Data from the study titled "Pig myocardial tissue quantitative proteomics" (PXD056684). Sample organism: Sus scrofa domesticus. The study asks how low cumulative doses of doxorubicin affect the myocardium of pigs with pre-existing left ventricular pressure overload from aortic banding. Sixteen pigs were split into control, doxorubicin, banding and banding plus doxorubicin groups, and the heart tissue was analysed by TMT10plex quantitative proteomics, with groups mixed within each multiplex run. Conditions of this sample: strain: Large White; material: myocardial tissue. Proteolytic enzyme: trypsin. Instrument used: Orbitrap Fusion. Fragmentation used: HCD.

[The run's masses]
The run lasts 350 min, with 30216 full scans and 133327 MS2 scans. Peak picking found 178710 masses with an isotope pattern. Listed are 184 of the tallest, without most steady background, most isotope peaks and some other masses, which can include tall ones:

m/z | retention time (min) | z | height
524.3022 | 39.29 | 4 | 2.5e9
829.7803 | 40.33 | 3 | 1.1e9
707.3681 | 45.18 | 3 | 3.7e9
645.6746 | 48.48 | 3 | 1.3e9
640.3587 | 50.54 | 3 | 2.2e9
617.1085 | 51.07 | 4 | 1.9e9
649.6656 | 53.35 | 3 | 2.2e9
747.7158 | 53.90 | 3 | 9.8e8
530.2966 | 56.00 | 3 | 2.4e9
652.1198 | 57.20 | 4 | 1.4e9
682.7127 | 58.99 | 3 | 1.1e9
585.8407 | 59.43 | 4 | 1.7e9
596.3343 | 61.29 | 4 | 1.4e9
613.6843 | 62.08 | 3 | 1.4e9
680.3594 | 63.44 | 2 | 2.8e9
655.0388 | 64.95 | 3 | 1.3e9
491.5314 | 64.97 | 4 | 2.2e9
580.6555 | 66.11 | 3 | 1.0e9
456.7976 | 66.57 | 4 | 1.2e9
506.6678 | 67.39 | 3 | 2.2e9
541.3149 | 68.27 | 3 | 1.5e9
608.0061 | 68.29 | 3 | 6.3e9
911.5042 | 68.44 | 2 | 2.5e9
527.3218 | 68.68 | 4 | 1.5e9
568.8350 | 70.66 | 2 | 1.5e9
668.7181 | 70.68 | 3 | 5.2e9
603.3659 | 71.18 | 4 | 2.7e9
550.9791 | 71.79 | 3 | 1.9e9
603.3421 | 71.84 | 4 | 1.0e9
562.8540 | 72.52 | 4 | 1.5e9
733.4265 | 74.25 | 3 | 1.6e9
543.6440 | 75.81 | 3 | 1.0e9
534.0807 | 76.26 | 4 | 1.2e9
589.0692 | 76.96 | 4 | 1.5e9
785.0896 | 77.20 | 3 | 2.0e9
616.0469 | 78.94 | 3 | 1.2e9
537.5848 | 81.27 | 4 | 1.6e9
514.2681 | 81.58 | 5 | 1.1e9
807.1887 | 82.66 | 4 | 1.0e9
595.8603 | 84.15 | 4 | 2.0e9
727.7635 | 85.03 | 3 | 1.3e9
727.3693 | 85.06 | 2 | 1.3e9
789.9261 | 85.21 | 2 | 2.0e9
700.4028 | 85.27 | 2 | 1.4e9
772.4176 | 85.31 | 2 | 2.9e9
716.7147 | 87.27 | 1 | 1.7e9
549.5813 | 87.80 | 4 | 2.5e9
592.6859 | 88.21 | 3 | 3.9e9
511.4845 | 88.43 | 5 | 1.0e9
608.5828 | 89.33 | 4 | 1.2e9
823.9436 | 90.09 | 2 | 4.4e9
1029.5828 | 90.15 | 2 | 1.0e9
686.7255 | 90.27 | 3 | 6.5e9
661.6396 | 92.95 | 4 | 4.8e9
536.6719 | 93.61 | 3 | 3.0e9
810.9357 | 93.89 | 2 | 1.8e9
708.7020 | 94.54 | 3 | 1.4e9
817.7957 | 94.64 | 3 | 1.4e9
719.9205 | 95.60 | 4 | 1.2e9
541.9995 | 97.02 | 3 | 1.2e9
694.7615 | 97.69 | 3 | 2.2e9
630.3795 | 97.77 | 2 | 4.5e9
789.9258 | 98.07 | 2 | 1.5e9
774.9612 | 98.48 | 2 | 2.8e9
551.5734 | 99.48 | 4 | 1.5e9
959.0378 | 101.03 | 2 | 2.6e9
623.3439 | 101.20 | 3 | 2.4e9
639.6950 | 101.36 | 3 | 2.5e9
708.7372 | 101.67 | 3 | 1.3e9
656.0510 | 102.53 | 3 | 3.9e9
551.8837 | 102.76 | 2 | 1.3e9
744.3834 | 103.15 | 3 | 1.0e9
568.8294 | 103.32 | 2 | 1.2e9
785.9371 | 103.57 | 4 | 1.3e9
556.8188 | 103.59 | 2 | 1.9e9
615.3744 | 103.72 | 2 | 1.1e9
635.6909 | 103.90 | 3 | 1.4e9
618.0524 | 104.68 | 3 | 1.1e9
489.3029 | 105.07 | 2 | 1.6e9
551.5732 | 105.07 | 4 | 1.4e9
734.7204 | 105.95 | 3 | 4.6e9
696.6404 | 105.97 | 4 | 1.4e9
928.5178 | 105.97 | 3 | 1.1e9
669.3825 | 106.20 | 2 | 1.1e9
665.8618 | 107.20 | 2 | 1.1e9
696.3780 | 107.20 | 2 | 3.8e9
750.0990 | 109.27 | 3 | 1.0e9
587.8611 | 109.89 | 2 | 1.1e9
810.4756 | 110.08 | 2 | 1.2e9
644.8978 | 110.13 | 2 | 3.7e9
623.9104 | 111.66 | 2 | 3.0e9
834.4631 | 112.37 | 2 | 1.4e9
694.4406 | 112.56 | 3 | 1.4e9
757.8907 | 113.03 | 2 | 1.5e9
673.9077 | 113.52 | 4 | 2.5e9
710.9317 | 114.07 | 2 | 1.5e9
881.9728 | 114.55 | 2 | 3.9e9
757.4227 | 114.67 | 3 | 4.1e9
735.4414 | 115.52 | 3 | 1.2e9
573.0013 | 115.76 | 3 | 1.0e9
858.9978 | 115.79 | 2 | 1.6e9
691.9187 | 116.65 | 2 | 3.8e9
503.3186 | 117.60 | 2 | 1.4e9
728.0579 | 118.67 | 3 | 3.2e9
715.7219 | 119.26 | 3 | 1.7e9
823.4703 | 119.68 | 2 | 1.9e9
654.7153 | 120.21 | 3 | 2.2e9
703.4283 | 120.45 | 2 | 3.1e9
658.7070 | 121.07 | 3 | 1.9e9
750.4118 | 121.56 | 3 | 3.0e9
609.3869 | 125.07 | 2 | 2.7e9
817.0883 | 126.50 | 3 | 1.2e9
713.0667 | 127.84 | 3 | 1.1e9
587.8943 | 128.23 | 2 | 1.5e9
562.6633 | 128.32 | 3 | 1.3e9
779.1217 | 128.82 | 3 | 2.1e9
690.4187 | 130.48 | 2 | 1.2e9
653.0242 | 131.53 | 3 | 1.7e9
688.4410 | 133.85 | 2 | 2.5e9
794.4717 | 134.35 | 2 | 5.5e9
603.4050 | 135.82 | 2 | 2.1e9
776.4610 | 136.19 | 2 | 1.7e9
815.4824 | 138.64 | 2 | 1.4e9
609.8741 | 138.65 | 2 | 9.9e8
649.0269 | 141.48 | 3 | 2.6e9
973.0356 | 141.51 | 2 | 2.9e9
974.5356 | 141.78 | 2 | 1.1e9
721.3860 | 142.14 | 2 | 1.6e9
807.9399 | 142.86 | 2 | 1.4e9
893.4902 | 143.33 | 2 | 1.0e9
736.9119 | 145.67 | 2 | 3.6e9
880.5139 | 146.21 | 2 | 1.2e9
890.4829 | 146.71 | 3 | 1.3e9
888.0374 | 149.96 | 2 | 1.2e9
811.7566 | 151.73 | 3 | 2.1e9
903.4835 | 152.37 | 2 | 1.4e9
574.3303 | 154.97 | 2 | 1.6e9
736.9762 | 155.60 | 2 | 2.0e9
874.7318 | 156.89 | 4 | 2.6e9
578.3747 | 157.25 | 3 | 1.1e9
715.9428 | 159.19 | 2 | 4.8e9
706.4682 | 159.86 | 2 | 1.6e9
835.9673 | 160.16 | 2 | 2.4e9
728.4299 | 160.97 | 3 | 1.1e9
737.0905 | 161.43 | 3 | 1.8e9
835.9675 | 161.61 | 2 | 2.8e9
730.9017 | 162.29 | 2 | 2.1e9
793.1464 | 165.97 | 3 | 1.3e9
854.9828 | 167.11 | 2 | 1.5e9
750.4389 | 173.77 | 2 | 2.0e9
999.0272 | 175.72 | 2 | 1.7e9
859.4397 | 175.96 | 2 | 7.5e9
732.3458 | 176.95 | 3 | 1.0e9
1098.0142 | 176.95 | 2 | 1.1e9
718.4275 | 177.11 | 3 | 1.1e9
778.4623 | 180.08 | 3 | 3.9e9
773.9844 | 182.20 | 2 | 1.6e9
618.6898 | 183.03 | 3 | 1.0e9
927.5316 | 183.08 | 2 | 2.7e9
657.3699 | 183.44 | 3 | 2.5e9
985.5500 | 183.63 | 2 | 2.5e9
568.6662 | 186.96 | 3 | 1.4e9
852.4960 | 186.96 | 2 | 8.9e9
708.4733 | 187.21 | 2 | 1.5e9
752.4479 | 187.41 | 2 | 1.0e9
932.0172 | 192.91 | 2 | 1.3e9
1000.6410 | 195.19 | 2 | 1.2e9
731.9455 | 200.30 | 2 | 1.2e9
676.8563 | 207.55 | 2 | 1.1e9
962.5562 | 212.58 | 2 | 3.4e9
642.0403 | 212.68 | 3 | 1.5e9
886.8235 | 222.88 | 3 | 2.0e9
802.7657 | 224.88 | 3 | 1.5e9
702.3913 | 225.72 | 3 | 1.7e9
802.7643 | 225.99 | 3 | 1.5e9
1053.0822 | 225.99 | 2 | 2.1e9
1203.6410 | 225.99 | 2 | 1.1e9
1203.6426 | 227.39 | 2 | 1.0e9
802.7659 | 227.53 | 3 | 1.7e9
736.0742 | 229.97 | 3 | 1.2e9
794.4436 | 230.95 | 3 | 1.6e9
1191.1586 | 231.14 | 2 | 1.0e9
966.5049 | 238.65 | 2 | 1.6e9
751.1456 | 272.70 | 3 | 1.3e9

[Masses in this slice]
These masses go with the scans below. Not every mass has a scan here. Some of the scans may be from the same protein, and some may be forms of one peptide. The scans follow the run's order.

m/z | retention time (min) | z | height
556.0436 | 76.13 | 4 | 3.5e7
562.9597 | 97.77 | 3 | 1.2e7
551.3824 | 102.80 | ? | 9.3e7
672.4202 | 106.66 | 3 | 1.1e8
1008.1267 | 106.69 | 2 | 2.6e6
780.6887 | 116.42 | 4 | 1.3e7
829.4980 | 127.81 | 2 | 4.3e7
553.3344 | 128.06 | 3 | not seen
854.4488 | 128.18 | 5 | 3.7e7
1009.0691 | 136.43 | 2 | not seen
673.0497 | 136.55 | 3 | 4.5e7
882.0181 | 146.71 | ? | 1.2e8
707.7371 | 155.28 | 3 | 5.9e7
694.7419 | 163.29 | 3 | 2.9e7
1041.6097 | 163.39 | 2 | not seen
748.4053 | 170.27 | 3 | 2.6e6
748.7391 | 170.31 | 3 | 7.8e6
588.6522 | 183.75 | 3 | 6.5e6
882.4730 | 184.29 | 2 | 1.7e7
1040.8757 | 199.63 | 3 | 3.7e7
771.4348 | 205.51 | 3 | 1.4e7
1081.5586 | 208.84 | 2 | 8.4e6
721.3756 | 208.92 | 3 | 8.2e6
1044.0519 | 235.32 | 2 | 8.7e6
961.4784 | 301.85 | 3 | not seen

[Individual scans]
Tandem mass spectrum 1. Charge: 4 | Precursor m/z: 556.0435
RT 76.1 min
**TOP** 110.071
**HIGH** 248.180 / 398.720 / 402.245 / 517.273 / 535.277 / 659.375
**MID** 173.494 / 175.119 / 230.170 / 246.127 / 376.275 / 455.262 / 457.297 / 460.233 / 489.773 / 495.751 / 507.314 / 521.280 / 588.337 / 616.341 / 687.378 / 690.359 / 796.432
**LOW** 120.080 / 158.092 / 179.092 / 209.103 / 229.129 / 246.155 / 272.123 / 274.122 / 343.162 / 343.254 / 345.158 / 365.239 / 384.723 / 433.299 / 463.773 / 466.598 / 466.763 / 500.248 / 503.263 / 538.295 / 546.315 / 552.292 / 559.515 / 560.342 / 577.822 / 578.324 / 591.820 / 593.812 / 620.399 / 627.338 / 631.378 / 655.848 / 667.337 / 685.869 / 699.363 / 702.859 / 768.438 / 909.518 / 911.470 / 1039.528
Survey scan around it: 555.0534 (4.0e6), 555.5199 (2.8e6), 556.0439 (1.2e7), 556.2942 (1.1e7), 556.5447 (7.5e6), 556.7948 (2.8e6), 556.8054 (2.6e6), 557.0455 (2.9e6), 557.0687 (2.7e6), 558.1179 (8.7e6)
Putative peptide: [TMT6plex]-INMAHLC[Carbamidomethyl]IAGSHAVN[Deamidated]GVAR
Reliability: confident
Assignments: 110.071 imm. H, 659.375 b4+, 402.245 y4+, 398.720 b5++, 517.273 y5+, 535.277 b7++, 230.170 tag ion, 616.341 y6+, 588.337 b3+, 175.119 y1+, 690.359 b11-H2O++, 457.297 b2+, 455.262 b6++, 687.378 y7+, 796.432 b5+, 246.127 int. LC[Carbamidomethyl]-CO, 591.820 b8++, 627.338 b9++, 655.848 b10++, 274.122 int. LC[Carbamidomethyl], 699.363 b11++, 560.342 a3+, 500.248 y5-NH3+, 229.129 y2-NH3+, 343.254 b1+, 631.378 a4+, 158.092 y1-NH3+, 246.155 y2+, 209.103 int. AH, 768.438 a5+, 909.518 b6+, 1039.528 y11+, 272.123 int. VN[Deamidated]G, 343.162 int. AVN[Deamidated]G, 911.470 y9+, 345.158 int. C[Carbamidomethyl]IA

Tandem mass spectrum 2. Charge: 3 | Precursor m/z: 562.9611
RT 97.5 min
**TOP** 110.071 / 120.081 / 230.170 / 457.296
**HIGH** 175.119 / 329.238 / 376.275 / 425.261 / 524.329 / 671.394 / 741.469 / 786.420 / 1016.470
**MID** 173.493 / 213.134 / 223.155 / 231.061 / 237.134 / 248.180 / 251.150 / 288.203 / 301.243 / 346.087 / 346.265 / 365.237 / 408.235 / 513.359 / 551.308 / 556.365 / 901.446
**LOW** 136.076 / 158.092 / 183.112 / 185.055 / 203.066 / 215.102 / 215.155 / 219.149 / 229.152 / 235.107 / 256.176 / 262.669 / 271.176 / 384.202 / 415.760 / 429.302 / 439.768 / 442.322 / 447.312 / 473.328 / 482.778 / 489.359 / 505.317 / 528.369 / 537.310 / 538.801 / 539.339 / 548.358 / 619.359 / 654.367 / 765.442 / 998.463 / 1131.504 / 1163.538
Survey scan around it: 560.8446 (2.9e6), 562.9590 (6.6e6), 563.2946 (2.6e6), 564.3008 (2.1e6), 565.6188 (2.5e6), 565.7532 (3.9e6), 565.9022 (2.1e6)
Putative peptide: [TMT6plex]-VQVDDDDFVHLR
Reliability: confident
Assignments: 457.296 b2+, 120.081 imm. F, 230.170 tag ion, 110.071 imm. H, 425.261 y3+, 329.238 b1+, 175.119 y1+, 671.394 b4+, 1016.470 b7+, 524.329 y4+, 786.420 b5+, 288.203 y2+, 213.134 y3++, 556.365 b3+, 901.446 b6+, 301.243 a1+, 251.150 int. HL, 408.235 y3-NH3+, 231.061 int. DD, 237.134 int. VH, 223.155 int. HL-CO, 346.087 int. DDD, 158.092 y1-NH3+, 271.176 y2-NH3+, 203.066 int. DD-CO, 528.369 a3+, 429.302 a2+, 384.202 int. FVH, 262.669 y4++, 998.463 b7-H2O+, 654.367 b4-NH3+, 215.102 int. VD, 539.339 b3-NH3+, 1131.504 y9+, 1163.538 b8+

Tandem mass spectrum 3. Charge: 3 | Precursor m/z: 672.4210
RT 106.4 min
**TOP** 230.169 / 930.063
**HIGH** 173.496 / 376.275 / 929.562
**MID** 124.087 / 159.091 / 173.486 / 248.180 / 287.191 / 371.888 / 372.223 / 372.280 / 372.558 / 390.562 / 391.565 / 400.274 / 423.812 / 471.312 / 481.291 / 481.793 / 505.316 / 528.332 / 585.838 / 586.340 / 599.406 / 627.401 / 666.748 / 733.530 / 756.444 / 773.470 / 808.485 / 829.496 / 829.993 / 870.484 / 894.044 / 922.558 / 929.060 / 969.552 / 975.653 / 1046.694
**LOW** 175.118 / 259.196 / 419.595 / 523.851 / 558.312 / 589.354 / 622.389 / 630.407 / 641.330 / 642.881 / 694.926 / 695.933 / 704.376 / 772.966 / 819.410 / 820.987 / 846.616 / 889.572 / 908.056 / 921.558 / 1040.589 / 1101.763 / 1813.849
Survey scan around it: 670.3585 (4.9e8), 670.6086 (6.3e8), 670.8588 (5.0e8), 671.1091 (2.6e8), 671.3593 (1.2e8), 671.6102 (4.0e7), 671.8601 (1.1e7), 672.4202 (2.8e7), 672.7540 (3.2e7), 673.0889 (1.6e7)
Putative peptide: [TMT6plex]-GLAGVENVAELK[TMT6plex]K[TMT6plex]
Reliability: confident
Assignments: 230.169 tag ion, 376.275 y1+, 870.484 b7+, 400.274 b2+, 528.332 b4+, 756.444 b6+, 975.653 y4+, 627.401 b5+, 471.312 b3+, 1046.694 y5+, 423.812 y3++, 372.280 a2+, 287.191 b1+, 666.748 precursor-NH3+++, 808.485 y11++, 599.406 a5+, 773.470 y10++ iso1, 969.552 b8+, 733.530 y2+, 1040.589 b9+, 772.966 y10++, 694.926 y8++, 523.851 y5++, 846.616 y3+, 630.407 y7++, 259.196 a1+

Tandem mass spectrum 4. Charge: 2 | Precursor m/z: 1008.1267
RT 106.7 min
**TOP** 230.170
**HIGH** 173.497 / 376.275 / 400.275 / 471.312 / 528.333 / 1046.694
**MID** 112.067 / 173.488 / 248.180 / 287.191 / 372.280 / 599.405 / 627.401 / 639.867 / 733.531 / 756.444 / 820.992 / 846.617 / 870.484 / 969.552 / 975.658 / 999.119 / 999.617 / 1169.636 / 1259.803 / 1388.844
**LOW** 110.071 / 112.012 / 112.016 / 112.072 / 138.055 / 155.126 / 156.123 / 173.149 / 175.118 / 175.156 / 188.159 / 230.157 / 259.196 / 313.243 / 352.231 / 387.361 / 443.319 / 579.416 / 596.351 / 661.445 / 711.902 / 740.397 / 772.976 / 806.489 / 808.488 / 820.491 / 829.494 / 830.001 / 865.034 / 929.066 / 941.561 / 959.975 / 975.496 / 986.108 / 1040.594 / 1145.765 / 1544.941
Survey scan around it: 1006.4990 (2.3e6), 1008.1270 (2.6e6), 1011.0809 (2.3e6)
The same neutral mass as scan 3, at another charge and at about the same time. Shared peaks include that scan's b9+, y1+, y2+, y3+, y4+, y5+, y10++ and y11++.
Putative peptide: [TMT6plex]-GLAGVENVAELK[TMT6plex]K[TMT6plex]
Reliability: confident
Assignments: 230.170 tag ion, 376.275 y1+, 471.312 b3+, 400.275 b2+, 1046.694 y5+, 528.333 b4+, 999.617 precursor-NH3++, 627.401 b5+, 287.191 b1+, 870.484 b7+, 756.444 b6+, 846.617 y3+, 969.552 b8+, 999.119 precursor-H2O++, 733.531 y2+, 372.280 a2+, 599.405 a5+, 1169.636 b10+, 1259.803 y7+, 975.658 y4+, 1388.844 y8+, 820.992 b12++ iso1, 820.491 b12++, 1040.594 b9+, 772.976 y10++, 1145.765 y6+, 941.561 a8+, 1544.941 y10+, 808.488 y11++, 443.319 a3+, 865.034 y12++, 259.196 a1+

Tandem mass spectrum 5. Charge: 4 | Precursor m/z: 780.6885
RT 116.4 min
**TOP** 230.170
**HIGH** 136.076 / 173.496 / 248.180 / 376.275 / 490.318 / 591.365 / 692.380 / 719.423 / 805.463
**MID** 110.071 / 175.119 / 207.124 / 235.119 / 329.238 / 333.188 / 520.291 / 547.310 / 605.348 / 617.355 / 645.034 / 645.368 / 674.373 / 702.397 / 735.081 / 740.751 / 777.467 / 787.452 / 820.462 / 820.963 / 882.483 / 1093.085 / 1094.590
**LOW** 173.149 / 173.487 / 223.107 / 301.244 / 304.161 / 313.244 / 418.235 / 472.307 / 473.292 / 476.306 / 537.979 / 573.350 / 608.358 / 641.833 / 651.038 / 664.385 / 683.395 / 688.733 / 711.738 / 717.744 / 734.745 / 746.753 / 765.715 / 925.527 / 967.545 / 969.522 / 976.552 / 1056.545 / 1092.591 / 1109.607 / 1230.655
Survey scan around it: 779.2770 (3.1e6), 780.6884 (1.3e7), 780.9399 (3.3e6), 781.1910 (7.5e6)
Putative peptide: [TMT6plex]-VFESLPHENK[TMT6plex]PLTLSSYQTNK[TMT6plex]
Reliability: confident
Assignments: 230.170 tag ion, 591.365 y3+, 805.463 b5+, 692.380 b4+, 376.275 y1+, 490.318 y2+, 719.423 y4+, 136.076 imm. Y, 605.348 b3+, 702.397 y4-NH3+, 820.963 b10++ iso1, 547.310 b10+++, 235.119 int. PH, 329.238 b1+, 777.467 a5+, 110.071 imm. H, 820.462 b10++, 617.355 b12+++, 674.373 b4-H2O+, 520.291 b7++, 882.483 y5+, 787.452 b5-H2O+, 207.124 int. PH-CO, 967.545 b13-NH3++, 301.244 a1+, 969.522 y6+, 472.307 y2-H2O+, 651.038 b13+++, 476.306 b2+, 473.292 y2-NH3+, 925.527 b12++, 664.385 a4+, 1056.545 y7+, 573.350 y3-H2O+, 641.833 b9++, 688.733 b14+++, 1109.607 y15++, 746.753 b16+++, 717.744 b15+++

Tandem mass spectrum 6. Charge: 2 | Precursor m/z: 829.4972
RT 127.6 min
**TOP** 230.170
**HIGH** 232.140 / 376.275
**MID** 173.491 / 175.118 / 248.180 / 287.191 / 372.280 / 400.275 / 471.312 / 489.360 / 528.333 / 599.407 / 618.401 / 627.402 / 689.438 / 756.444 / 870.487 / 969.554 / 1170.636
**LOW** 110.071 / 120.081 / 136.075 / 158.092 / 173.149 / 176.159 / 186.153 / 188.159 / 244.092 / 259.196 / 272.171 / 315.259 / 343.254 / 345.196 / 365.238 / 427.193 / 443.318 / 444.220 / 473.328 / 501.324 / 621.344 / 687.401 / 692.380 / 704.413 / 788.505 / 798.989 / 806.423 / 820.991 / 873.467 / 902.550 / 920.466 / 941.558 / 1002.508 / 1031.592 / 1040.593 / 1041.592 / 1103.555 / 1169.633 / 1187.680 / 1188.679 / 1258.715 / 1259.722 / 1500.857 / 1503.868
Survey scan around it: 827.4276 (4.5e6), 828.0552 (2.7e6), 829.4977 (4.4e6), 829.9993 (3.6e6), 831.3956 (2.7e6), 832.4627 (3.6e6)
Compared with scan 4, this peptide measures about 357.26 Da lighter. Shared peaks include that scan's b4+, b5+, b6+, b7+, b8+, b9+, b10+ and y1+. Shifted by that mass: scan 4's y3+ to 489.360 (y2+ here), y4+ to 618.401 (y3+ here), y5+ to 689.438 (y4+ here), y6+ to 788.505 (y5+ here), y7+ to 902.550 (y6+ here).
Putative peptide: [TMT6plex]-GLAGVENVAELK[TMT6plex]
Reliability: confident
Assignments: 230.170 tag ion, 376.275 y1+, 489.360 y2+, 400.275 b2+, 870.487 b7+, 528.333 b4+, 689.438 y4+, 287.191 b1+, 471.312 b3+, 627.402 b5+, 372.280 a2+, 756.444 b6+, 599.407 a5+, 618.401 y3+, 969.554 b8+, 1170.636 b10+ iso1, 1031.592 y7+, 1041.592 b9+ iso1, 1169.633 b10+, 902.550 y6+, 820.991 precursor-NH3++, 1040.593 b9+, 1188.679 y9+ iso1, 941.558 a8+, 1259.722 y10+ iso1, 1187.680 y9+, 443.318 a3+, 1258.715 y10+, 788.505 y5+, 621.344 y10-NH3++, 259.196 a1+, 244.092 int. EN
Apparently also in the isolation window: [TMT6plex]-ITGWGEETLPDGR, 2+, precursor 830.43. Ions: 175.118 y1+, 232.140 y2+, 444.220 y4+, 501.324 b3+, 687.401 b4+, 873.467 b6+, 1002.508 b7+, 1103.555 b8+

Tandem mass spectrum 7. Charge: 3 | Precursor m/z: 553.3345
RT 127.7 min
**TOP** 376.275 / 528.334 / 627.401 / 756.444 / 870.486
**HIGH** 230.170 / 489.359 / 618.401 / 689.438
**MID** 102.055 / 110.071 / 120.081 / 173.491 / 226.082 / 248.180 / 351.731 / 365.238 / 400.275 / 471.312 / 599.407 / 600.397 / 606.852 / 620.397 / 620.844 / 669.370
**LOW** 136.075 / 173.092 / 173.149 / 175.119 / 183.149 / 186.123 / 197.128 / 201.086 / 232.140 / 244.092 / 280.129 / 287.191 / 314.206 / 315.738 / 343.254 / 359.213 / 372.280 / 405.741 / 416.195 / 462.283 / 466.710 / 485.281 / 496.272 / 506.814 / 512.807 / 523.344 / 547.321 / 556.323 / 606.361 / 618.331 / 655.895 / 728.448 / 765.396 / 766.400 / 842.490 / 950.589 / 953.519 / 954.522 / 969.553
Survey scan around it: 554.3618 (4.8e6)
Same neutral mass as scan 6, at another charge and at about the same time. Shared peaks include scan 6's b5+, b6+, b7+, b8+, y1+, y2+, y3+ and y4+.
Putative peptide: [TMT6plex]-GLAGVENVAELK[TMT6plex]
Reliability: confident
Assignments: 376.275 y1+, 528.334 b4+, 870.486 b7+, 627.401 b5+, 756.444 b6+, 689.438 y4+, 489.359 y2+, 230.170 tag ion, 618.401 y3+, 599.407 a5+, 226.082 int. EN-H2O, 471.312 b3+, 400.275 b2+, 102.055 imm. E, 600.397 y3-H2O+, 842.490 a7+, 244.092 int. EN, 728.448 a6+, 173.092 int. AE-CO, 201.086 int. AE, 287.191 b1+, 372.280 a2+, 969.553 b8+

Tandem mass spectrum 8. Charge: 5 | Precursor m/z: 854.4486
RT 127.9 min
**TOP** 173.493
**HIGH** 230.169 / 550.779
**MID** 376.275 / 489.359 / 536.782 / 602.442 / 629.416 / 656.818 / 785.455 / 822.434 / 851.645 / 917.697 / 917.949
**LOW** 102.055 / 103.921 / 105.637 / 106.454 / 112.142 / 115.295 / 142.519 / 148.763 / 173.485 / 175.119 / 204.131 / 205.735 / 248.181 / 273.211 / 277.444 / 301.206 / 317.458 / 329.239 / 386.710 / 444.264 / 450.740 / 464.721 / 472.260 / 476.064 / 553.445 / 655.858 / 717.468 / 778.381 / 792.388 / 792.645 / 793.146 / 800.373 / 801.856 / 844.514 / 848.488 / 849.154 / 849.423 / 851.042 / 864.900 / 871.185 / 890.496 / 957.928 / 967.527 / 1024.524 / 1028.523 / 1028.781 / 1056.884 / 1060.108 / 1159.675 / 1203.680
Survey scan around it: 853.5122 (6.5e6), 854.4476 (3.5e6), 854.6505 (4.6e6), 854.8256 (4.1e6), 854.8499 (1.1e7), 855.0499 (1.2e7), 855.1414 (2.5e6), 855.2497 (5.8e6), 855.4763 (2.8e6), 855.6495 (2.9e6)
Putative peptide: no peptide assigned

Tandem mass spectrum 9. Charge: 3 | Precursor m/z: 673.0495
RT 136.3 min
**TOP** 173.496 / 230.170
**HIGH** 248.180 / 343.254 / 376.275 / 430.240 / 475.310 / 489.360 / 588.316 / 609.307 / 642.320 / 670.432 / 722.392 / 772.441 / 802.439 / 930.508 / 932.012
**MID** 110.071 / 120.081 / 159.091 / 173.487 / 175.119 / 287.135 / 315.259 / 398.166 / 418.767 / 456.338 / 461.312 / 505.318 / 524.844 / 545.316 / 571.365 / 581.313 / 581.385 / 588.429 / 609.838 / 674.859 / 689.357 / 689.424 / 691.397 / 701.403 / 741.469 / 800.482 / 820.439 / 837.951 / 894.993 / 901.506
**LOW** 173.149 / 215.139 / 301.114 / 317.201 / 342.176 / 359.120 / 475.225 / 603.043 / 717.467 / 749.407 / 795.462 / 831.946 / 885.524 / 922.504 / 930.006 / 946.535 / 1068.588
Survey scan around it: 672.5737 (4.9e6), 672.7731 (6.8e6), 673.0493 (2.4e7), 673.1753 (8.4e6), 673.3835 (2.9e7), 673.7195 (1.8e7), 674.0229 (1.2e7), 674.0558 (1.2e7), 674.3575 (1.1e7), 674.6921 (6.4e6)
Putative peptide: [TMT6plex]-ILVDEERLEWEK[TMT6plex]
Reliability: confident
Assignments: 230.170 tag ion, 376.275 y1+, 343.254 b1+, 670.432 b4+, 315.259 a1+, 456.338 b2+, 609.838 y7++, 691.397 y3+, 505.318 y2+, 820.439 y4+, 159.091 imm. W, 545.316 y6++, 837.951 y11++

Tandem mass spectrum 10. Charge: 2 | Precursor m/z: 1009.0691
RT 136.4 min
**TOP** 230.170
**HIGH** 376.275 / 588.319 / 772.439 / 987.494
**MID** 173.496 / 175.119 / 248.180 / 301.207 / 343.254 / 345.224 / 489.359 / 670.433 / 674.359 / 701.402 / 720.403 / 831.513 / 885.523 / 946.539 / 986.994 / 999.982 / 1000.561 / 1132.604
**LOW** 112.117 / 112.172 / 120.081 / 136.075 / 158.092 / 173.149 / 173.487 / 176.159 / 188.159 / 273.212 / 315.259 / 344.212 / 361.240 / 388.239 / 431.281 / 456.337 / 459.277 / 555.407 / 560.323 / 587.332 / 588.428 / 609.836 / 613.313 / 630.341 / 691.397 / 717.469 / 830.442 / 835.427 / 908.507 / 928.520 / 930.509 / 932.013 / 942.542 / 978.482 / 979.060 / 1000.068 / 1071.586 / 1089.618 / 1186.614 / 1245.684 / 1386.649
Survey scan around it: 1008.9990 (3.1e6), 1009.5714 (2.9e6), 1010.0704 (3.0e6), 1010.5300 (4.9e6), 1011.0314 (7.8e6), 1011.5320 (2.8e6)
Same neutral mass as scan 9, in a different charge state and at about the same time. Shared peaks include that scan's b1+, b2+, b4+, y1+, y3+ and y7++.
Putative peptide: [TMT6plex]-ILVDEERLEWEK[TMT6plex]
Reliability: probable
Assignments: 230.170 tag ion, 376.275 y1+, 1000.561 precursor-NH3++, 343.254 b1+, 674.359 y8++, 670.433 b4+, 456.337 b2+, 315.259 a1+, 691.397 y3+, 1000.068 precursor-H2O++, 1089.618 y6+, 555.407 b3+, 928.520 b6+, 609.836 y7++
Apparently also in the isolation window: [TMT6plex]-ASAELALGENNEVLK[TMT6plex], 2+, precursor 1008.57. Ions: 388.239 b2+, 459.277 b3+, 489.359 y2+, 588.319 b4+, 588.428 y3+, 701.402 b5+, 717.469 y4+, 772.439 b6+, 831.513 y5+, 885.523 b7+, 942.542 b8+, 1071.586 b9+

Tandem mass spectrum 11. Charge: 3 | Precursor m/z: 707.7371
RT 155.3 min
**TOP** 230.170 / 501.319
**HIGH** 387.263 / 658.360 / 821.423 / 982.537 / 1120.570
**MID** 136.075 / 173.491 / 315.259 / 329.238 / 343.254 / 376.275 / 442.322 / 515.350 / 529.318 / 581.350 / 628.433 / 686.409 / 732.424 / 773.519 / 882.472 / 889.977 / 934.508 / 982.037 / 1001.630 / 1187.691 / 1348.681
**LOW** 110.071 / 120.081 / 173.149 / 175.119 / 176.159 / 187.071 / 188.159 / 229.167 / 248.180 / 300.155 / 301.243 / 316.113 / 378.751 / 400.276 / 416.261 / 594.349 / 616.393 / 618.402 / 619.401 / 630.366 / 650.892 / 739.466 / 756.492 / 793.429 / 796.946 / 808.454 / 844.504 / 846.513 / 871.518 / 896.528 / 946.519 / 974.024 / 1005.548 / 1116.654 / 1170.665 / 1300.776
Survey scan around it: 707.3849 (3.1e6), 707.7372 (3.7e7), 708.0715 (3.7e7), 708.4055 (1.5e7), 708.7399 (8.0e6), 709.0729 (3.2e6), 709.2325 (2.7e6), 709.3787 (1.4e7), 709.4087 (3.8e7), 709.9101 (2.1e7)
Putative peptide: [TMT6plex]-IGEEYIADLDQLRK[TMT6plex]
Reliability: confident
Assignments: 230.170 tag ion, 501.319 y6++, 387.263 y4++, 821.423 b5+, 658.360 b4+, 1120.570 b8+, 376.275 y1+, 889.977 y13++, 315.259 a1+, 343.254 b1+, 529.318 b3+, 934.508 b6+, 136.075 imm. Y, 515.350 y2-NH3+, 1187.691 y8+, 773.519 y4+, 628.433 y3-NH3+, 1348.681 b10+, 732.424 y10++, 1001.630 y6+, 793.429 a5+, 630.366 a4+, 187.071 int. GE, 316.113 int. GEE, 756.492 y4-NH3+, 871.518 y5-NH3+, 1116.654 y7+, 1005.548 b7+, 796.946 y11++, 400.276 b2+, 378.751 y4-NH3++, 650.892 y9++, 1300.776 y9+, 594.349 y8++, 300.155 int. IAD, 1170.665 y8-NH3+

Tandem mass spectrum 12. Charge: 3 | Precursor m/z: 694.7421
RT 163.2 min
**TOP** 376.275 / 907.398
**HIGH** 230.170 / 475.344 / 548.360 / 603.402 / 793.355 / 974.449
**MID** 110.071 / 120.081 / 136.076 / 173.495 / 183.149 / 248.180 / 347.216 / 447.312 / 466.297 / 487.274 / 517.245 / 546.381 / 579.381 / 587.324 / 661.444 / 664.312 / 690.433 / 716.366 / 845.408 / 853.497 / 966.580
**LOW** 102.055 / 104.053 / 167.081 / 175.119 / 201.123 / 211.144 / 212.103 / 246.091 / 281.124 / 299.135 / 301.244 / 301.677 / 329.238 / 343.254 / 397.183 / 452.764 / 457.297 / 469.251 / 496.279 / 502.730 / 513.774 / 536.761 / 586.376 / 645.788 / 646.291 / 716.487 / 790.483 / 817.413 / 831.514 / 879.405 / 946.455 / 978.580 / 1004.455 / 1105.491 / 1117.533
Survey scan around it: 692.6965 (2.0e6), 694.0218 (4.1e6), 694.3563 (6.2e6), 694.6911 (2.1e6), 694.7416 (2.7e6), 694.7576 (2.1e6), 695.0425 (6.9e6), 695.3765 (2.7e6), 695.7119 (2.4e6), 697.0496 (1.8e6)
Putative peptide: [TMT6plex]-VHINPNSLFDIQVK[TMT6plex]
Reliability: confident
Assignments: 376.275 y1+, 230.170 tag ion, 603.402 y3+, 475.344 y2+, 466.297 b2+, 120.081 imm. F, 487.274 b7-H2O++, 347.216 b4++, 110.071 imm. H, 579.381 b3+, 329.238 b1+, 831.514 y5+, 716.487 y4+, 281.124 int. PNS-H2O, 790.483 b5+, 299.135 int. PNS, 586.376 y3-NH3+, 978.580 y6+, 452.764 b6++, 301.244 a1+, 496.279 b7++
Apparently also in the isolation window: [TMT6plex]-DGDFENPILYSGAVK[TMT6plex], 3+, precursor 695.04. Ions: 517.245 b3+, 546.381 y3+, 664.312 b4+, 690.433 y5+, 793.355 b5+, 853.497 y6+, 907.398 b6+, 966.580 y7+, 1004.455 b7+, 1117.533 b8+

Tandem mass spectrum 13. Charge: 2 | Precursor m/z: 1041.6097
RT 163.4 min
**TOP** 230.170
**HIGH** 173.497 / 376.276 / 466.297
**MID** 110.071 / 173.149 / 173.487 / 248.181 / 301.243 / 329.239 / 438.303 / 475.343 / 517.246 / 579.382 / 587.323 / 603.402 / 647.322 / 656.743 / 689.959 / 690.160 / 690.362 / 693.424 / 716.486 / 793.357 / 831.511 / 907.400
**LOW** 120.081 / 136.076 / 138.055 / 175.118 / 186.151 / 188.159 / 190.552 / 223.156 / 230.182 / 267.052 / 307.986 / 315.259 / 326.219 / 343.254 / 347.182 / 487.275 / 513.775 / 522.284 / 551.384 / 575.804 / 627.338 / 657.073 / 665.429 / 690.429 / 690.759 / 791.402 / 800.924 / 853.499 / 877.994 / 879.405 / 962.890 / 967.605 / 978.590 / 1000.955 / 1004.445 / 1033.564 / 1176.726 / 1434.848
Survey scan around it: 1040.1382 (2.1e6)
The same neutral mass as scan 12, in a different charge state and at about the same time. The peaks in common include scan 12's b2+, b3+, y1+, y2+, y3+, y4+, y5+ and y6+.
Putative peptide: [TMT6plex]-VHINPNSLFDIQVK[TMT6plex]
Reliability: confident
Assignments: 230.170 tag ion, 376.276 y1+, 466.297 b2+, 329.239 b1+, 693.424 b4+, 579.382 b3+, 301.243 a1+, 603.402 y3+, 831.511 y5+, 716.486 y4+, 475.343 y2+, 110.071 imm. H, 438.303 a2+, 978.590 y6+, 551.384 a3+, 665.429 a4+, 487.275 b7-H2O++, 120.081 imm. F
Apparently also in the isolation window: [TMT6plex]-DGDFENPILYSGAVK[TMT6plex], 2+, precursor 1042.06. Ions: 517.246 b3+, 793.357 b5+, 853.499 y6+, 907.400 b6+, 1176.726 y9+

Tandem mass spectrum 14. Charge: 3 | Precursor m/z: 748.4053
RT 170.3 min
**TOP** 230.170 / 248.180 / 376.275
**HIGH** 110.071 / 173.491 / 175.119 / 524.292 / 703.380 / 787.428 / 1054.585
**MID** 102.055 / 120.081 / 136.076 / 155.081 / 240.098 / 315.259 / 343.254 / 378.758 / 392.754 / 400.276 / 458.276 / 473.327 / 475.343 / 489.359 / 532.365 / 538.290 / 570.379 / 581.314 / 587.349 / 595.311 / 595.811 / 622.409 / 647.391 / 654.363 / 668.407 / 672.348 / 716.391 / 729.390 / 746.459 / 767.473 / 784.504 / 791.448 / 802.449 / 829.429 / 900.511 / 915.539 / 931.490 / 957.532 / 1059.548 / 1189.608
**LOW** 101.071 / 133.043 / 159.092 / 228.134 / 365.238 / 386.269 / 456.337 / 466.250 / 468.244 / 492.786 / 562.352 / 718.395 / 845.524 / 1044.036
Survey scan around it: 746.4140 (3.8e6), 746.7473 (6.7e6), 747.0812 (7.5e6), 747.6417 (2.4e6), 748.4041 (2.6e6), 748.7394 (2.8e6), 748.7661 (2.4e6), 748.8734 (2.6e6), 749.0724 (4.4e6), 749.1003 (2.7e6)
Putative peptide: [TMT6plex]-RWLVMC[Carbamidomethyl]NPGLAEVIAER
Reliability: confident
Assignments: 230.170 tag ion, 787.428 y7+, 1054.585 y10+, 175.119 y1+, 957.532 y9+, 672.348 b9++, 716.391 y6+, 900.511 y8+, 595.811 b7++ iso1, 587.349 y5+, 595.311 b7++, 767.473 b4-NH3+, 1189.608 b7+, 538.290 b6++, 458.276 b5++, 668.407 b3-NH3+, 784.504 b4+, 915.539 b5+, 102.055 imm. E, 392.754 b4++, 386.269 b1+, 133.043 imm. C(cam), 468.244 int. PGLAE, 159.092 imm. W

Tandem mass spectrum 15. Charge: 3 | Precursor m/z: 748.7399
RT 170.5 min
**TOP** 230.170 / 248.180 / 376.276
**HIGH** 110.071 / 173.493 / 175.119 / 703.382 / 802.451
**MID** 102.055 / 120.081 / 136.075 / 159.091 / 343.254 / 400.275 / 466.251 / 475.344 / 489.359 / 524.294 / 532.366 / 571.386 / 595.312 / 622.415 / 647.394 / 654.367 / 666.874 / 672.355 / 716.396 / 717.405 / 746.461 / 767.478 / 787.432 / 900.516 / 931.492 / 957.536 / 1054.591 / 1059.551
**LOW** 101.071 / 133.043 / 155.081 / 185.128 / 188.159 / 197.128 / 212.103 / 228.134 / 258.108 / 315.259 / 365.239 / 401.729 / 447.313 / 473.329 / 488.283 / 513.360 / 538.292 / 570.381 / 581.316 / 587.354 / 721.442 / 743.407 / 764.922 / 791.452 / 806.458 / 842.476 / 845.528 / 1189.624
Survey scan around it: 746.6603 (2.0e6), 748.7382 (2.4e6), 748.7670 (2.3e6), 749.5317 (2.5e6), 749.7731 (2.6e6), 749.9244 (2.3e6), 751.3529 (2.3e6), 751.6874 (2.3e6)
Putative peptide: [TMT6plex]-RWLVMC[Carbamidomethyl]NPGLAEVIAER at M+1
Reliability: confident
Assignments: 230.170 tag ion, 175.119 y1+, 1054.591 y10+, 787.432 y7+, 672.355 b9++, 595.312 b7++, 717.405 y6+ iso1, 957.536 y9+, 716.396 y6+, 102.055 imm. E, 900.516 y8+, 767.478 b4-NH3+, 159.091 imm. W, 1189.624 b7+, 587.354 y5+, 488.283 y4+, 133.043 imm. C(cam), 538.292 b6++

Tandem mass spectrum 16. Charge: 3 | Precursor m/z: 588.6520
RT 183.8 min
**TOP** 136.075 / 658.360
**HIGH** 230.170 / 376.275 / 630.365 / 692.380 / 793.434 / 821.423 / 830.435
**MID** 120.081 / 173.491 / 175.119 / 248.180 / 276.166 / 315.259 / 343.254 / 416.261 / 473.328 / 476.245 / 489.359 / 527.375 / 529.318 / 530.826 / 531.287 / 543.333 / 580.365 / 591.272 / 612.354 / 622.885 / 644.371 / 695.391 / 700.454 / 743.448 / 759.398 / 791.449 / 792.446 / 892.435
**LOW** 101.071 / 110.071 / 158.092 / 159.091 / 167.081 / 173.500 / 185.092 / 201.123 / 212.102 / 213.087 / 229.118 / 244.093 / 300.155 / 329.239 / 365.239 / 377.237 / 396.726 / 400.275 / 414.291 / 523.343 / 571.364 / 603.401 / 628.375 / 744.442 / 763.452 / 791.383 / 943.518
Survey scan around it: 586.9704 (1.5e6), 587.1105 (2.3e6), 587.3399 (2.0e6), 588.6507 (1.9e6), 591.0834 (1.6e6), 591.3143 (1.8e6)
Relative to scan 11, this peptide measures about 357.26 Da lighter. Shared peaks include scan 11's b1+, b2+, b3+, b4+ and b5+. Shifted by that mass: that scan's y4+ to 416.261 (y3+ here), y6+ to 644.371 (y5+ here), y7+ to 759.398 (y6+ here), y8+ to 830.435 (y7+ here), y9+ to 943.518 (y8+ here).
Putative peptide: [TMT6plex]-IGEEYIADLDQLR
Reliability: confident
Assignments: 136.075 imm. Y, 658.360 b4+, 230.170 tag ion, 630.365 a4+, 821.423 b5+, 830.435 y7+, 175.119 y1+, 529.318 b3+, 416.261 y3+, 759.398 y6+, 644.371 y5+, 343.254 b1+, 531.287 y4+, 315.259 a1+, 158.092 y1-NH3+, 400.275 b2+, 101.071 imm. Q, 943.518 y8+, 300.155 int. IAD

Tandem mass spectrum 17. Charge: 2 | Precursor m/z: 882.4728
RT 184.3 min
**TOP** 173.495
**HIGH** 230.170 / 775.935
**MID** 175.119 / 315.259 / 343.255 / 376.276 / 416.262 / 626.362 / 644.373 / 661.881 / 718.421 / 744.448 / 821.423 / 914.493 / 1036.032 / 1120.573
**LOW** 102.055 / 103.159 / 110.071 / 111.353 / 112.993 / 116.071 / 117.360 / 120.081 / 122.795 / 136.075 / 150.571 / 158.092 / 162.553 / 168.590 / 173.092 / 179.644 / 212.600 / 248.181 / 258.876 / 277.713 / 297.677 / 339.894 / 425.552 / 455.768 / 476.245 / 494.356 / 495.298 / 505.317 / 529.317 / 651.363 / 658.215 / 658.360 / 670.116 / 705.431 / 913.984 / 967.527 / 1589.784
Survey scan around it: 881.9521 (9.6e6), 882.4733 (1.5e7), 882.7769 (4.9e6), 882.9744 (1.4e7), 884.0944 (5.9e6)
The same neutral mass as scan 16, at another charge. Recurring here: scan 16's b1+, b3+, b4+, b5+, y1+, y3+ and y5+.
Putative peptide: [TMT6plex]-IGEEYIADLDQLR
Reliability: confident
Assignments: 230.170 tag ion, 644.373 y5+, 416.262 y3+, 626.362 y5-H2O+, 175.119 y1+, 821.423 b5+, 343.255 b1+, 315.259 a1+, 1120.573 b8+, 158.092 y1-NH3+, 136.075 imm. Y, 529.317 b3+, 658.360 b4+, 102.055 imm. E

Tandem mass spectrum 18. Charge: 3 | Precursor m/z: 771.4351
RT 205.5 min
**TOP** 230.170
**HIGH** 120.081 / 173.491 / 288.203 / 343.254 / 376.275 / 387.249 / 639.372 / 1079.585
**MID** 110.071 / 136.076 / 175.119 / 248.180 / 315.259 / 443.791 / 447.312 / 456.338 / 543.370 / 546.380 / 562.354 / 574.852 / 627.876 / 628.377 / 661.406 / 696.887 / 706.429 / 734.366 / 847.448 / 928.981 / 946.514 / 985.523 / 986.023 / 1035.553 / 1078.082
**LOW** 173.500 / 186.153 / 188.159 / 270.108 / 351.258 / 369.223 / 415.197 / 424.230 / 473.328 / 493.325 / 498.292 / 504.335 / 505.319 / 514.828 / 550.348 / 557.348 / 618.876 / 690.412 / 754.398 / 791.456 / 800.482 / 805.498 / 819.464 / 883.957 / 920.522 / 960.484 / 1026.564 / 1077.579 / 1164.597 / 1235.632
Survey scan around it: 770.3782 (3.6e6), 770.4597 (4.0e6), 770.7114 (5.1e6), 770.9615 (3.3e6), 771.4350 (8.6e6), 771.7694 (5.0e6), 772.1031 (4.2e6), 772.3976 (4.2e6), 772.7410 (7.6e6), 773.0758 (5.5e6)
Putative peptide: [TMT6plex]-LLSYVDDEAFIRDVAK[TMT6plex]
Reliability: confident
Assignments: 230.170 tag ion, 376.275 y1+, 343.254 b1+, 639.372 y9++, 120.081 imm. F, 986.023 y15++ iso1, 696.887 y10++, 315.259 a1+, 574.852 y8++, 456.338 b2+, 928.981 y14++, 1035.553 b7+, 447.312 y2+, 546.380 y3+, 661.406 y4+, 985.523 y15++, 136.076 imm. Y, 706.429 b4+, 543.370 b3+, 805.498 b5+, 920.522 b6+, 800.482 y5-NH3+, 1164.597 b8+, 1235.632 b9+, 754.398 y11++, 883.957 b13++
Apparently also in the isolation window: [TMT6plex]-DQFNLVSFSGEATQWK[TMT6plex], 3+, precursor 772.41. Ions: 562.354 y2+, 690.412 y3+, 734.366 b4+, 791.456 y4+, 847.448 b5+, 946.514 b6+

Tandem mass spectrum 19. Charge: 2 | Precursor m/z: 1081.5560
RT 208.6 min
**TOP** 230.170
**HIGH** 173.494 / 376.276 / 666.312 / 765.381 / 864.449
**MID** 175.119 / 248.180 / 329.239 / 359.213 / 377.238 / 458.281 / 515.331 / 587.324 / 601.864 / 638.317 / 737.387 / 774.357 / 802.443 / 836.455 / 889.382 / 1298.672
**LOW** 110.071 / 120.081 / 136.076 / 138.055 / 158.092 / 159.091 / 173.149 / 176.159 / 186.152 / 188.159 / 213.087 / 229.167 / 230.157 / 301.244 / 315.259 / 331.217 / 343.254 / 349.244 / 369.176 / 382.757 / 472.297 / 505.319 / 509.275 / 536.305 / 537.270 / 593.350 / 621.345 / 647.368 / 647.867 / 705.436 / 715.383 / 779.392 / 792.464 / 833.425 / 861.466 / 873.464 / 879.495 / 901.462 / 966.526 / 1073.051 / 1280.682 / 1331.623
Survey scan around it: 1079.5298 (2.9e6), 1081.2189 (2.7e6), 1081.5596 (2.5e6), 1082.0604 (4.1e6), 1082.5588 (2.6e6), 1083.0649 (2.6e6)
Putative peptide: [TMT6plex]-FC[Carbamidomethyl]EVVPGLNDTADNLLR
Reliability: confident
Assignments: 230.170 tag ion, 666.312 b3+, 765.381 b4+, 864.449 b5+, 515.331 y4+, 175.119 y1+, 802.443 y7+, 1298.672 y12+, 638.317 a3+, 737.387 a4+, 377.238 b1+, 836.455 a5+, 537.270 b2+, 349.244 a1+, 120.081 imm. F, 509.275 a2+, 1073.051 precursor-NH3++, 158.092 y1-NH3+
Apparently also in the isolation window: [TMT6plex]-VEYPDLTIDDSYWYR, 2+, precursor 1082.53. Ions: 458.281 b2+, 621.345 b3+, 774.357 y5+, 833.425 b5+, 889.382 y6+, 1331.623 y10+

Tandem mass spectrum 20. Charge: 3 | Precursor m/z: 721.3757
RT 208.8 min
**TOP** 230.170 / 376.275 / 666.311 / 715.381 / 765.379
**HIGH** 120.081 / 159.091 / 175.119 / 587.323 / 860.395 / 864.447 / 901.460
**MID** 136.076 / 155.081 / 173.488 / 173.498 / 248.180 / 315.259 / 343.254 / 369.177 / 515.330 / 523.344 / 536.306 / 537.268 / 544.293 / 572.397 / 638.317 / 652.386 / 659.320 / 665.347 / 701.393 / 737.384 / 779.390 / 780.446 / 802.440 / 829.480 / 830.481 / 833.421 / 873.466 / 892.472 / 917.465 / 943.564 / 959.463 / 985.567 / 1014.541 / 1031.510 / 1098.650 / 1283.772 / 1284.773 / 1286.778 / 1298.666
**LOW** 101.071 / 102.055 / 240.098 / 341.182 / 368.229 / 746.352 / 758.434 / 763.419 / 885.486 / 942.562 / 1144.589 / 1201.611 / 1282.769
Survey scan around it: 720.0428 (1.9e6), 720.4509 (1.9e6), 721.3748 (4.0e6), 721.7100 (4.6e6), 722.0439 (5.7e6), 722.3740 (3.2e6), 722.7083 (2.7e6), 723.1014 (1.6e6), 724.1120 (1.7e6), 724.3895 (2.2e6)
The same neutral mass as scan 19, at another charge and at about the same time. Recurring here: that scan's b2+, b3+, b4+, b5+, y1+, y4+, y7+ and y12+.
Putative peptide: [TMT6plex]-FC[Carbamidomethyl]EVVPGLNDTADNLLR
Reliability: confident
Assignments: 230.170 tag ion, 666.311 b3+, 765.379 b4+, 175.119 y1+, 864.447 b5+, 120.081 imm. F, 515.330 y4+, 802.440 y7+, 638.317 a3+, 701.393 y6+, 737.384 a4+, 1031.510 y9+, 537.268 b2+, 1298.666 y12+, 917.465 y8+, 102.055 imm. E, 1144.589 y10+, 1201.611 y11+

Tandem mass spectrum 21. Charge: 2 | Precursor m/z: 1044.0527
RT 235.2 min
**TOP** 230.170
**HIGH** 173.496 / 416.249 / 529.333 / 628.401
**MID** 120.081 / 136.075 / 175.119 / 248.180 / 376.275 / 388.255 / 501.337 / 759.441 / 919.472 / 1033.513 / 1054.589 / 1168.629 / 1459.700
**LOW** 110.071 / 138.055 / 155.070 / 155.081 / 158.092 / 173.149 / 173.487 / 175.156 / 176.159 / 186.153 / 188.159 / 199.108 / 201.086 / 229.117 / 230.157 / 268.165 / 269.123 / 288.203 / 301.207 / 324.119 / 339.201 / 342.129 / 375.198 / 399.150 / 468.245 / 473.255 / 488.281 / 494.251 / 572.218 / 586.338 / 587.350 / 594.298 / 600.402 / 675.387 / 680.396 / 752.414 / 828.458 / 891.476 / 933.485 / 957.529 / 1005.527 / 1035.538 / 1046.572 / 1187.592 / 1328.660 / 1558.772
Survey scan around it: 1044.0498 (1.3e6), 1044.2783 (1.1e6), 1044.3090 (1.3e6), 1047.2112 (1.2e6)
Against scan 14, the neutral mass is about 156.10 Da lighter. Recurring here: scan 14's y1+, y5+, y9+ and y10+. Moved by the same mass: that scan's b4+ to 628.401 (b3+ here), b5+ to 759.441 (b4+ here), b7+ to 1033.513 (b6+ here).
Putative peptide: [TMT6plex]-WLVMC[Carbamidomethyl]NPGLAEVIAER
Reliability: confident
Assignments: 230.170 tag ion, 529.333 b2+, 416.249 b1+, 628.401 b3+, 1054.589 y10+, 175.119 y1+, 1033.513 b6+, 759.441 b4+, 388.255 a1+, 1459.700 y13+, 501.337 a2+, 919.472 b5+, 1168.629 y11+, 587.350 y5+, 1328.660 y12+, 468.245 int. PGLAE, 1035.538 precursor-NH3++, 891.476 a5+, 1558.772 y14+, 600.402 a3+, 375.198 y3+, 268.165 int. PGL, 158.092 y1-NH3+, 488.281 y4+, 957.529 y9+, 1187.592 b8+, 201.086 int. AE, 339.201 int. PGLA, 155.081 int. PG, 269.123 int. NPG, 229.117 int. EV

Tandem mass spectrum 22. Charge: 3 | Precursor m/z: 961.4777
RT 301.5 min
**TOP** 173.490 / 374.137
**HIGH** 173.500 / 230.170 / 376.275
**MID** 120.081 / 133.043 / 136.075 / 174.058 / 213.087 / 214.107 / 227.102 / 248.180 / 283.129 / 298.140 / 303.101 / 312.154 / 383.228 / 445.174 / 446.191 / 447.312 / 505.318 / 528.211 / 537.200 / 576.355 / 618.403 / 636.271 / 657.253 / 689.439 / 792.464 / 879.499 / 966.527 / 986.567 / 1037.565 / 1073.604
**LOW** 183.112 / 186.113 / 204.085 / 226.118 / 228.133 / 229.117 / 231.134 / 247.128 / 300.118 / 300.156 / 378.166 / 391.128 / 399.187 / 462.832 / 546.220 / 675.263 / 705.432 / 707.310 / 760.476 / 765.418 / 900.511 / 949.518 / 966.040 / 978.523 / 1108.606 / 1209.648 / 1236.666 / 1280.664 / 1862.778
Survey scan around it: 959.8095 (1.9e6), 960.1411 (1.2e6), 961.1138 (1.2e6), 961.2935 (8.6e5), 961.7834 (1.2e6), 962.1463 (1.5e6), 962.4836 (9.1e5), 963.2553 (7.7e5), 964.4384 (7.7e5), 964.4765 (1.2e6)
Putative peptide: [Acetyl]-MEAATEFVVESPDVVYSPEAIEAK[TMT6plex]
Reliability: confident
Assignments: 374.137 b3+, 376.275 y1+, 230.170 tag ion, 447.312 y2+, 136.075 imm. Y, 120.081 imm. F, 528.211 b5-H2O+, 576.355 y3+, 657.253 b6-H2O+, 445.174 b4+, 213.087 int. PD, 986.567 y7+, 303.101 b2+, 689.439 y4+, 174.058 b1+, 312.154 int. PDV, 227.102 int. PE, 1073.604 y8+, 298.140 int. PEA, 1236.666 y9+, 546.220 b5+, 300.118 int. SPD, 760.476 y5+, 399.187 int. SPDV, 229.117 int. VE, 675.263 b6+, 378.166 int. TEF

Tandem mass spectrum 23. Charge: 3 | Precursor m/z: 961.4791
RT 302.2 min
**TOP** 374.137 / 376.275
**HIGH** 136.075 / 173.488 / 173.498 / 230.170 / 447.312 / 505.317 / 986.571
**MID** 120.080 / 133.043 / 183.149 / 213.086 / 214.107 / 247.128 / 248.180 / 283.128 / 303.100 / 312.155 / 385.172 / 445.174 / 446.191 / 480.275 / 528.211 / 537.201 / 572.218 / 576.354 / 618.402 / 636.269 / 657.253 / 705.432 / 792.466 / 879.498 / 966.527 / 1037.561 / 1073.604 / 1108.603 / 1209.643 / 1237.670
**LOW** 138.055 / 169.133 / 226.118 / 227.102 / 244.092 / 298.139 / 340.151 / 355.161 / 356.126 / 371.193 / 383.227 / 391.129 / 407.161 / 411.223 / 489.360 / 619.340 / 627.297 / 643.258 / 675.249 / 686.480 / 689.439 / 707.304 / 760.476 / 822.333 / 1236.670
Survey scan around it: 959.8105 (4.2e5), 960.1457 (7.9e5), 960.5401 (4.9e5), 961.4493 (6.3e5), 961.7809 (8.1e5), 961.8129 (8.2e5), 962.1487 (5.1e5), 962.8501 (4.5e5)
The same precursor as scan 22. Shared peaks include that scan's y1+, y2+, y3+, y4+, y5+, y7+, y8+ and y9+.
Putative peptide: [Acetyl]-MEAATEFVVESPDVVYSPEAIEAK[TMT6plex]
Reliability: confident
Assignments: 374.137 b3+, 376.275 y1+, 230.170 tag ion, 986.571 y7+, 136.075 imm. Y, 447.312 y2+, 445.174 b4+, 576.354 y3+, 120.080 imm. F, 303.100 b2+, 528.211 b5-H2O+, 657.253 b6-H2O+, 213.086 int. PD, 1073.604 y8+, 312.155 int. PDV, 1237.670 y9+ iso1, 385.172 int. SPEA, 411.223 int. PDVV, 760.476 y5+, 227.102 int. PE, 1236.670 y9+, 822.333 b7+, 298.139 int. PEA, 356.126 b3-H2O+, 689.439 y4+

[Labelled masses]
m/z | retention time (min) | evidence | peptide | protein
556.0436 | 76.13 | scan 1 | [TMT6plex]-INMAHLC[Carbamidomethyl]IAGSHAVN[Deamidated]GVAR | Alpha-1,4 glucan phosphorylase (A0A8D0SYG6)
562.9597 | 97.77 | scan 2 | [TMT6plex]-VQVDDDDFVHLR | CSTB
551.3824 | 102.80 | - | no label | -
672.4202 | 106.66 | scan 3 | [TMT6plex]-GLAGVENVAELK[TMT6plex]K[TMT6plex] | Alpha-1,4 glucan phosphorylase (A0A8D0SYG6)
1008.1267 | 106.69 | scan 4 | [TMT6plex]-GLAGVENVAELK[TMT6plex]K[TMT6plex] | Alpha-1,4 glucan phosphorylase (A0A8D0SYG6)
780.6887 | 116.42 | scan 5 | [TMT6plex]-VFESLPHENK[TMT6plex]PLTLSSYQTNK[TMT6plex] | CSTB
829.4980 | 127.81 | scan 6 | [TMT6plex]-GLAGVENVAELK[TMT6plex] | Alpha-1,4 glucan phosphorylase (A0A8D0SYG6)
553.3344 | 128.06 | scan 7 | [TMT6plex]-GLAGVENVAELK[TMT6plex] | Alpha-1,4 glucan phosphorylase (A0A8D0SYG6)
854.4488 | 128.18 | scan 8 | no label | -
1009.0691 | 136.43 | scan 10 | [TMT6plex]-ILVDEERLEWEK[TMT6plex] | Alpha-1,4 glucan phosphorylase (A0A8D0SYG6)
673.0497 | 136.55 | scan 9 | [TMT6plex]-ILVDEERLEWEK[TMT6plex] | Alpha-1,4 glucan phosphorylase (A0A8D0SYG6)
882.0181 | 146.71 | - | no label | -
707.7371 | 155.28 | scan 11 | [TMT6plex]-IGEEYIADLDQLRK[TMT6plex] | Alpha-1,4 glucan phosphorylase (A0A8D0SYG6)
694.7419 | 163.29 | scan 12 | [TMT6plex]-VHINPNSLFDIQVK[TMT6plex] | Alpha-1,4 glucan phosphorylase (A0A8D0SYG6)
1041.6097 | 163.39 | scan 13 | [TMT6plex]-VHINPNSLFDIQVK[TMT6plex] | Alpha-1,4 glucan phosphorylase (A0A8D0SYG6)
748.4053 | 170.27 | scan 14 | [TMT6plex]-RWLVMC[Carbamidomethyl]NPGLAEVIAER | Alpha-1,4 glucan phosphorylase (A0A8D0SYG6)
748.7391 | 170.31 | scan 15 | [TMT6plex]-RWLVMC[Carbamidomethyl]NPGLAEVIAER at M+1 | Alpha-1,4 glucan phosphorylase (A0A8D0SYG6)
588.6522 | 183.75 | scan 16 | [TMT6plex]-IGEEYIADLDQLR | Alpha-1,4 glucan phosphorylase (A0A8D0SYG6)
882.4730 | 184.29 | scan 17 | [TMT6plex]-IGEEYIADLDQLR | Alpha-1,4 glucan phosphorylase (A0A8D0SYG6)
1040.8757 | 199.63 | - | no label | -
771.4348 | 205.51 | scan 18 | [TMT6plex]-LLSYVDDEAFIRDVAK[TMT6plex] | Alpha-1,4 glucan phosphorylase (A0A8D0SYG6)
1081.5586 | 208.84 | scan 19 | [TMT6plex]-FC[Carbamidomethyl]EVVPGLNDTADNLLR | ISYNA1
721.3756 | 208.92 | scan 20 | [TMT6plex]-FC[Carbamidomethyl]EVVPGLNDTADNLLR | ISYNA1
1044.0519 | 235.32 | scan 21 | [TMT6plex]-WLVMC[Carbamidomethyl]NPGLAEVIAER | Alpha-1,4 glucan phosphorylase (A0A8D0SYG6)
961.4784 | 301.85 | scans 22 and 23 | [Acetyl]-MEAATEFVVESPDVVYSPEAIEAK[TMT6plex] | ISYNA1

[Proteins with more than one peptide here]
- Scans 1, 3, 4, 6, 7, 9, 10, 11, 12, 13, 14, 15, 16, 17, 18 and 21: 10 peptides of Alpha-1,4 glucan phosphorylase (A0A8D0SYG6). These scans cover residues 24-36, 359-370, 446-464, 497-543 and 562-575 of its 848 residues.
- Scans 2 and 5: 2 peptides of Cystatin-B (CSTB, Q29290). These scans cover residues 57-89 of its 98 residues.
- Scans 19, 20, 22 and 23: 2 peptides of Inositol-3-phosphate synthase 1 (ISYNA1, A0A0B8RVT0). These scans cover residues 1-24 and 234-250 of its 556 residues.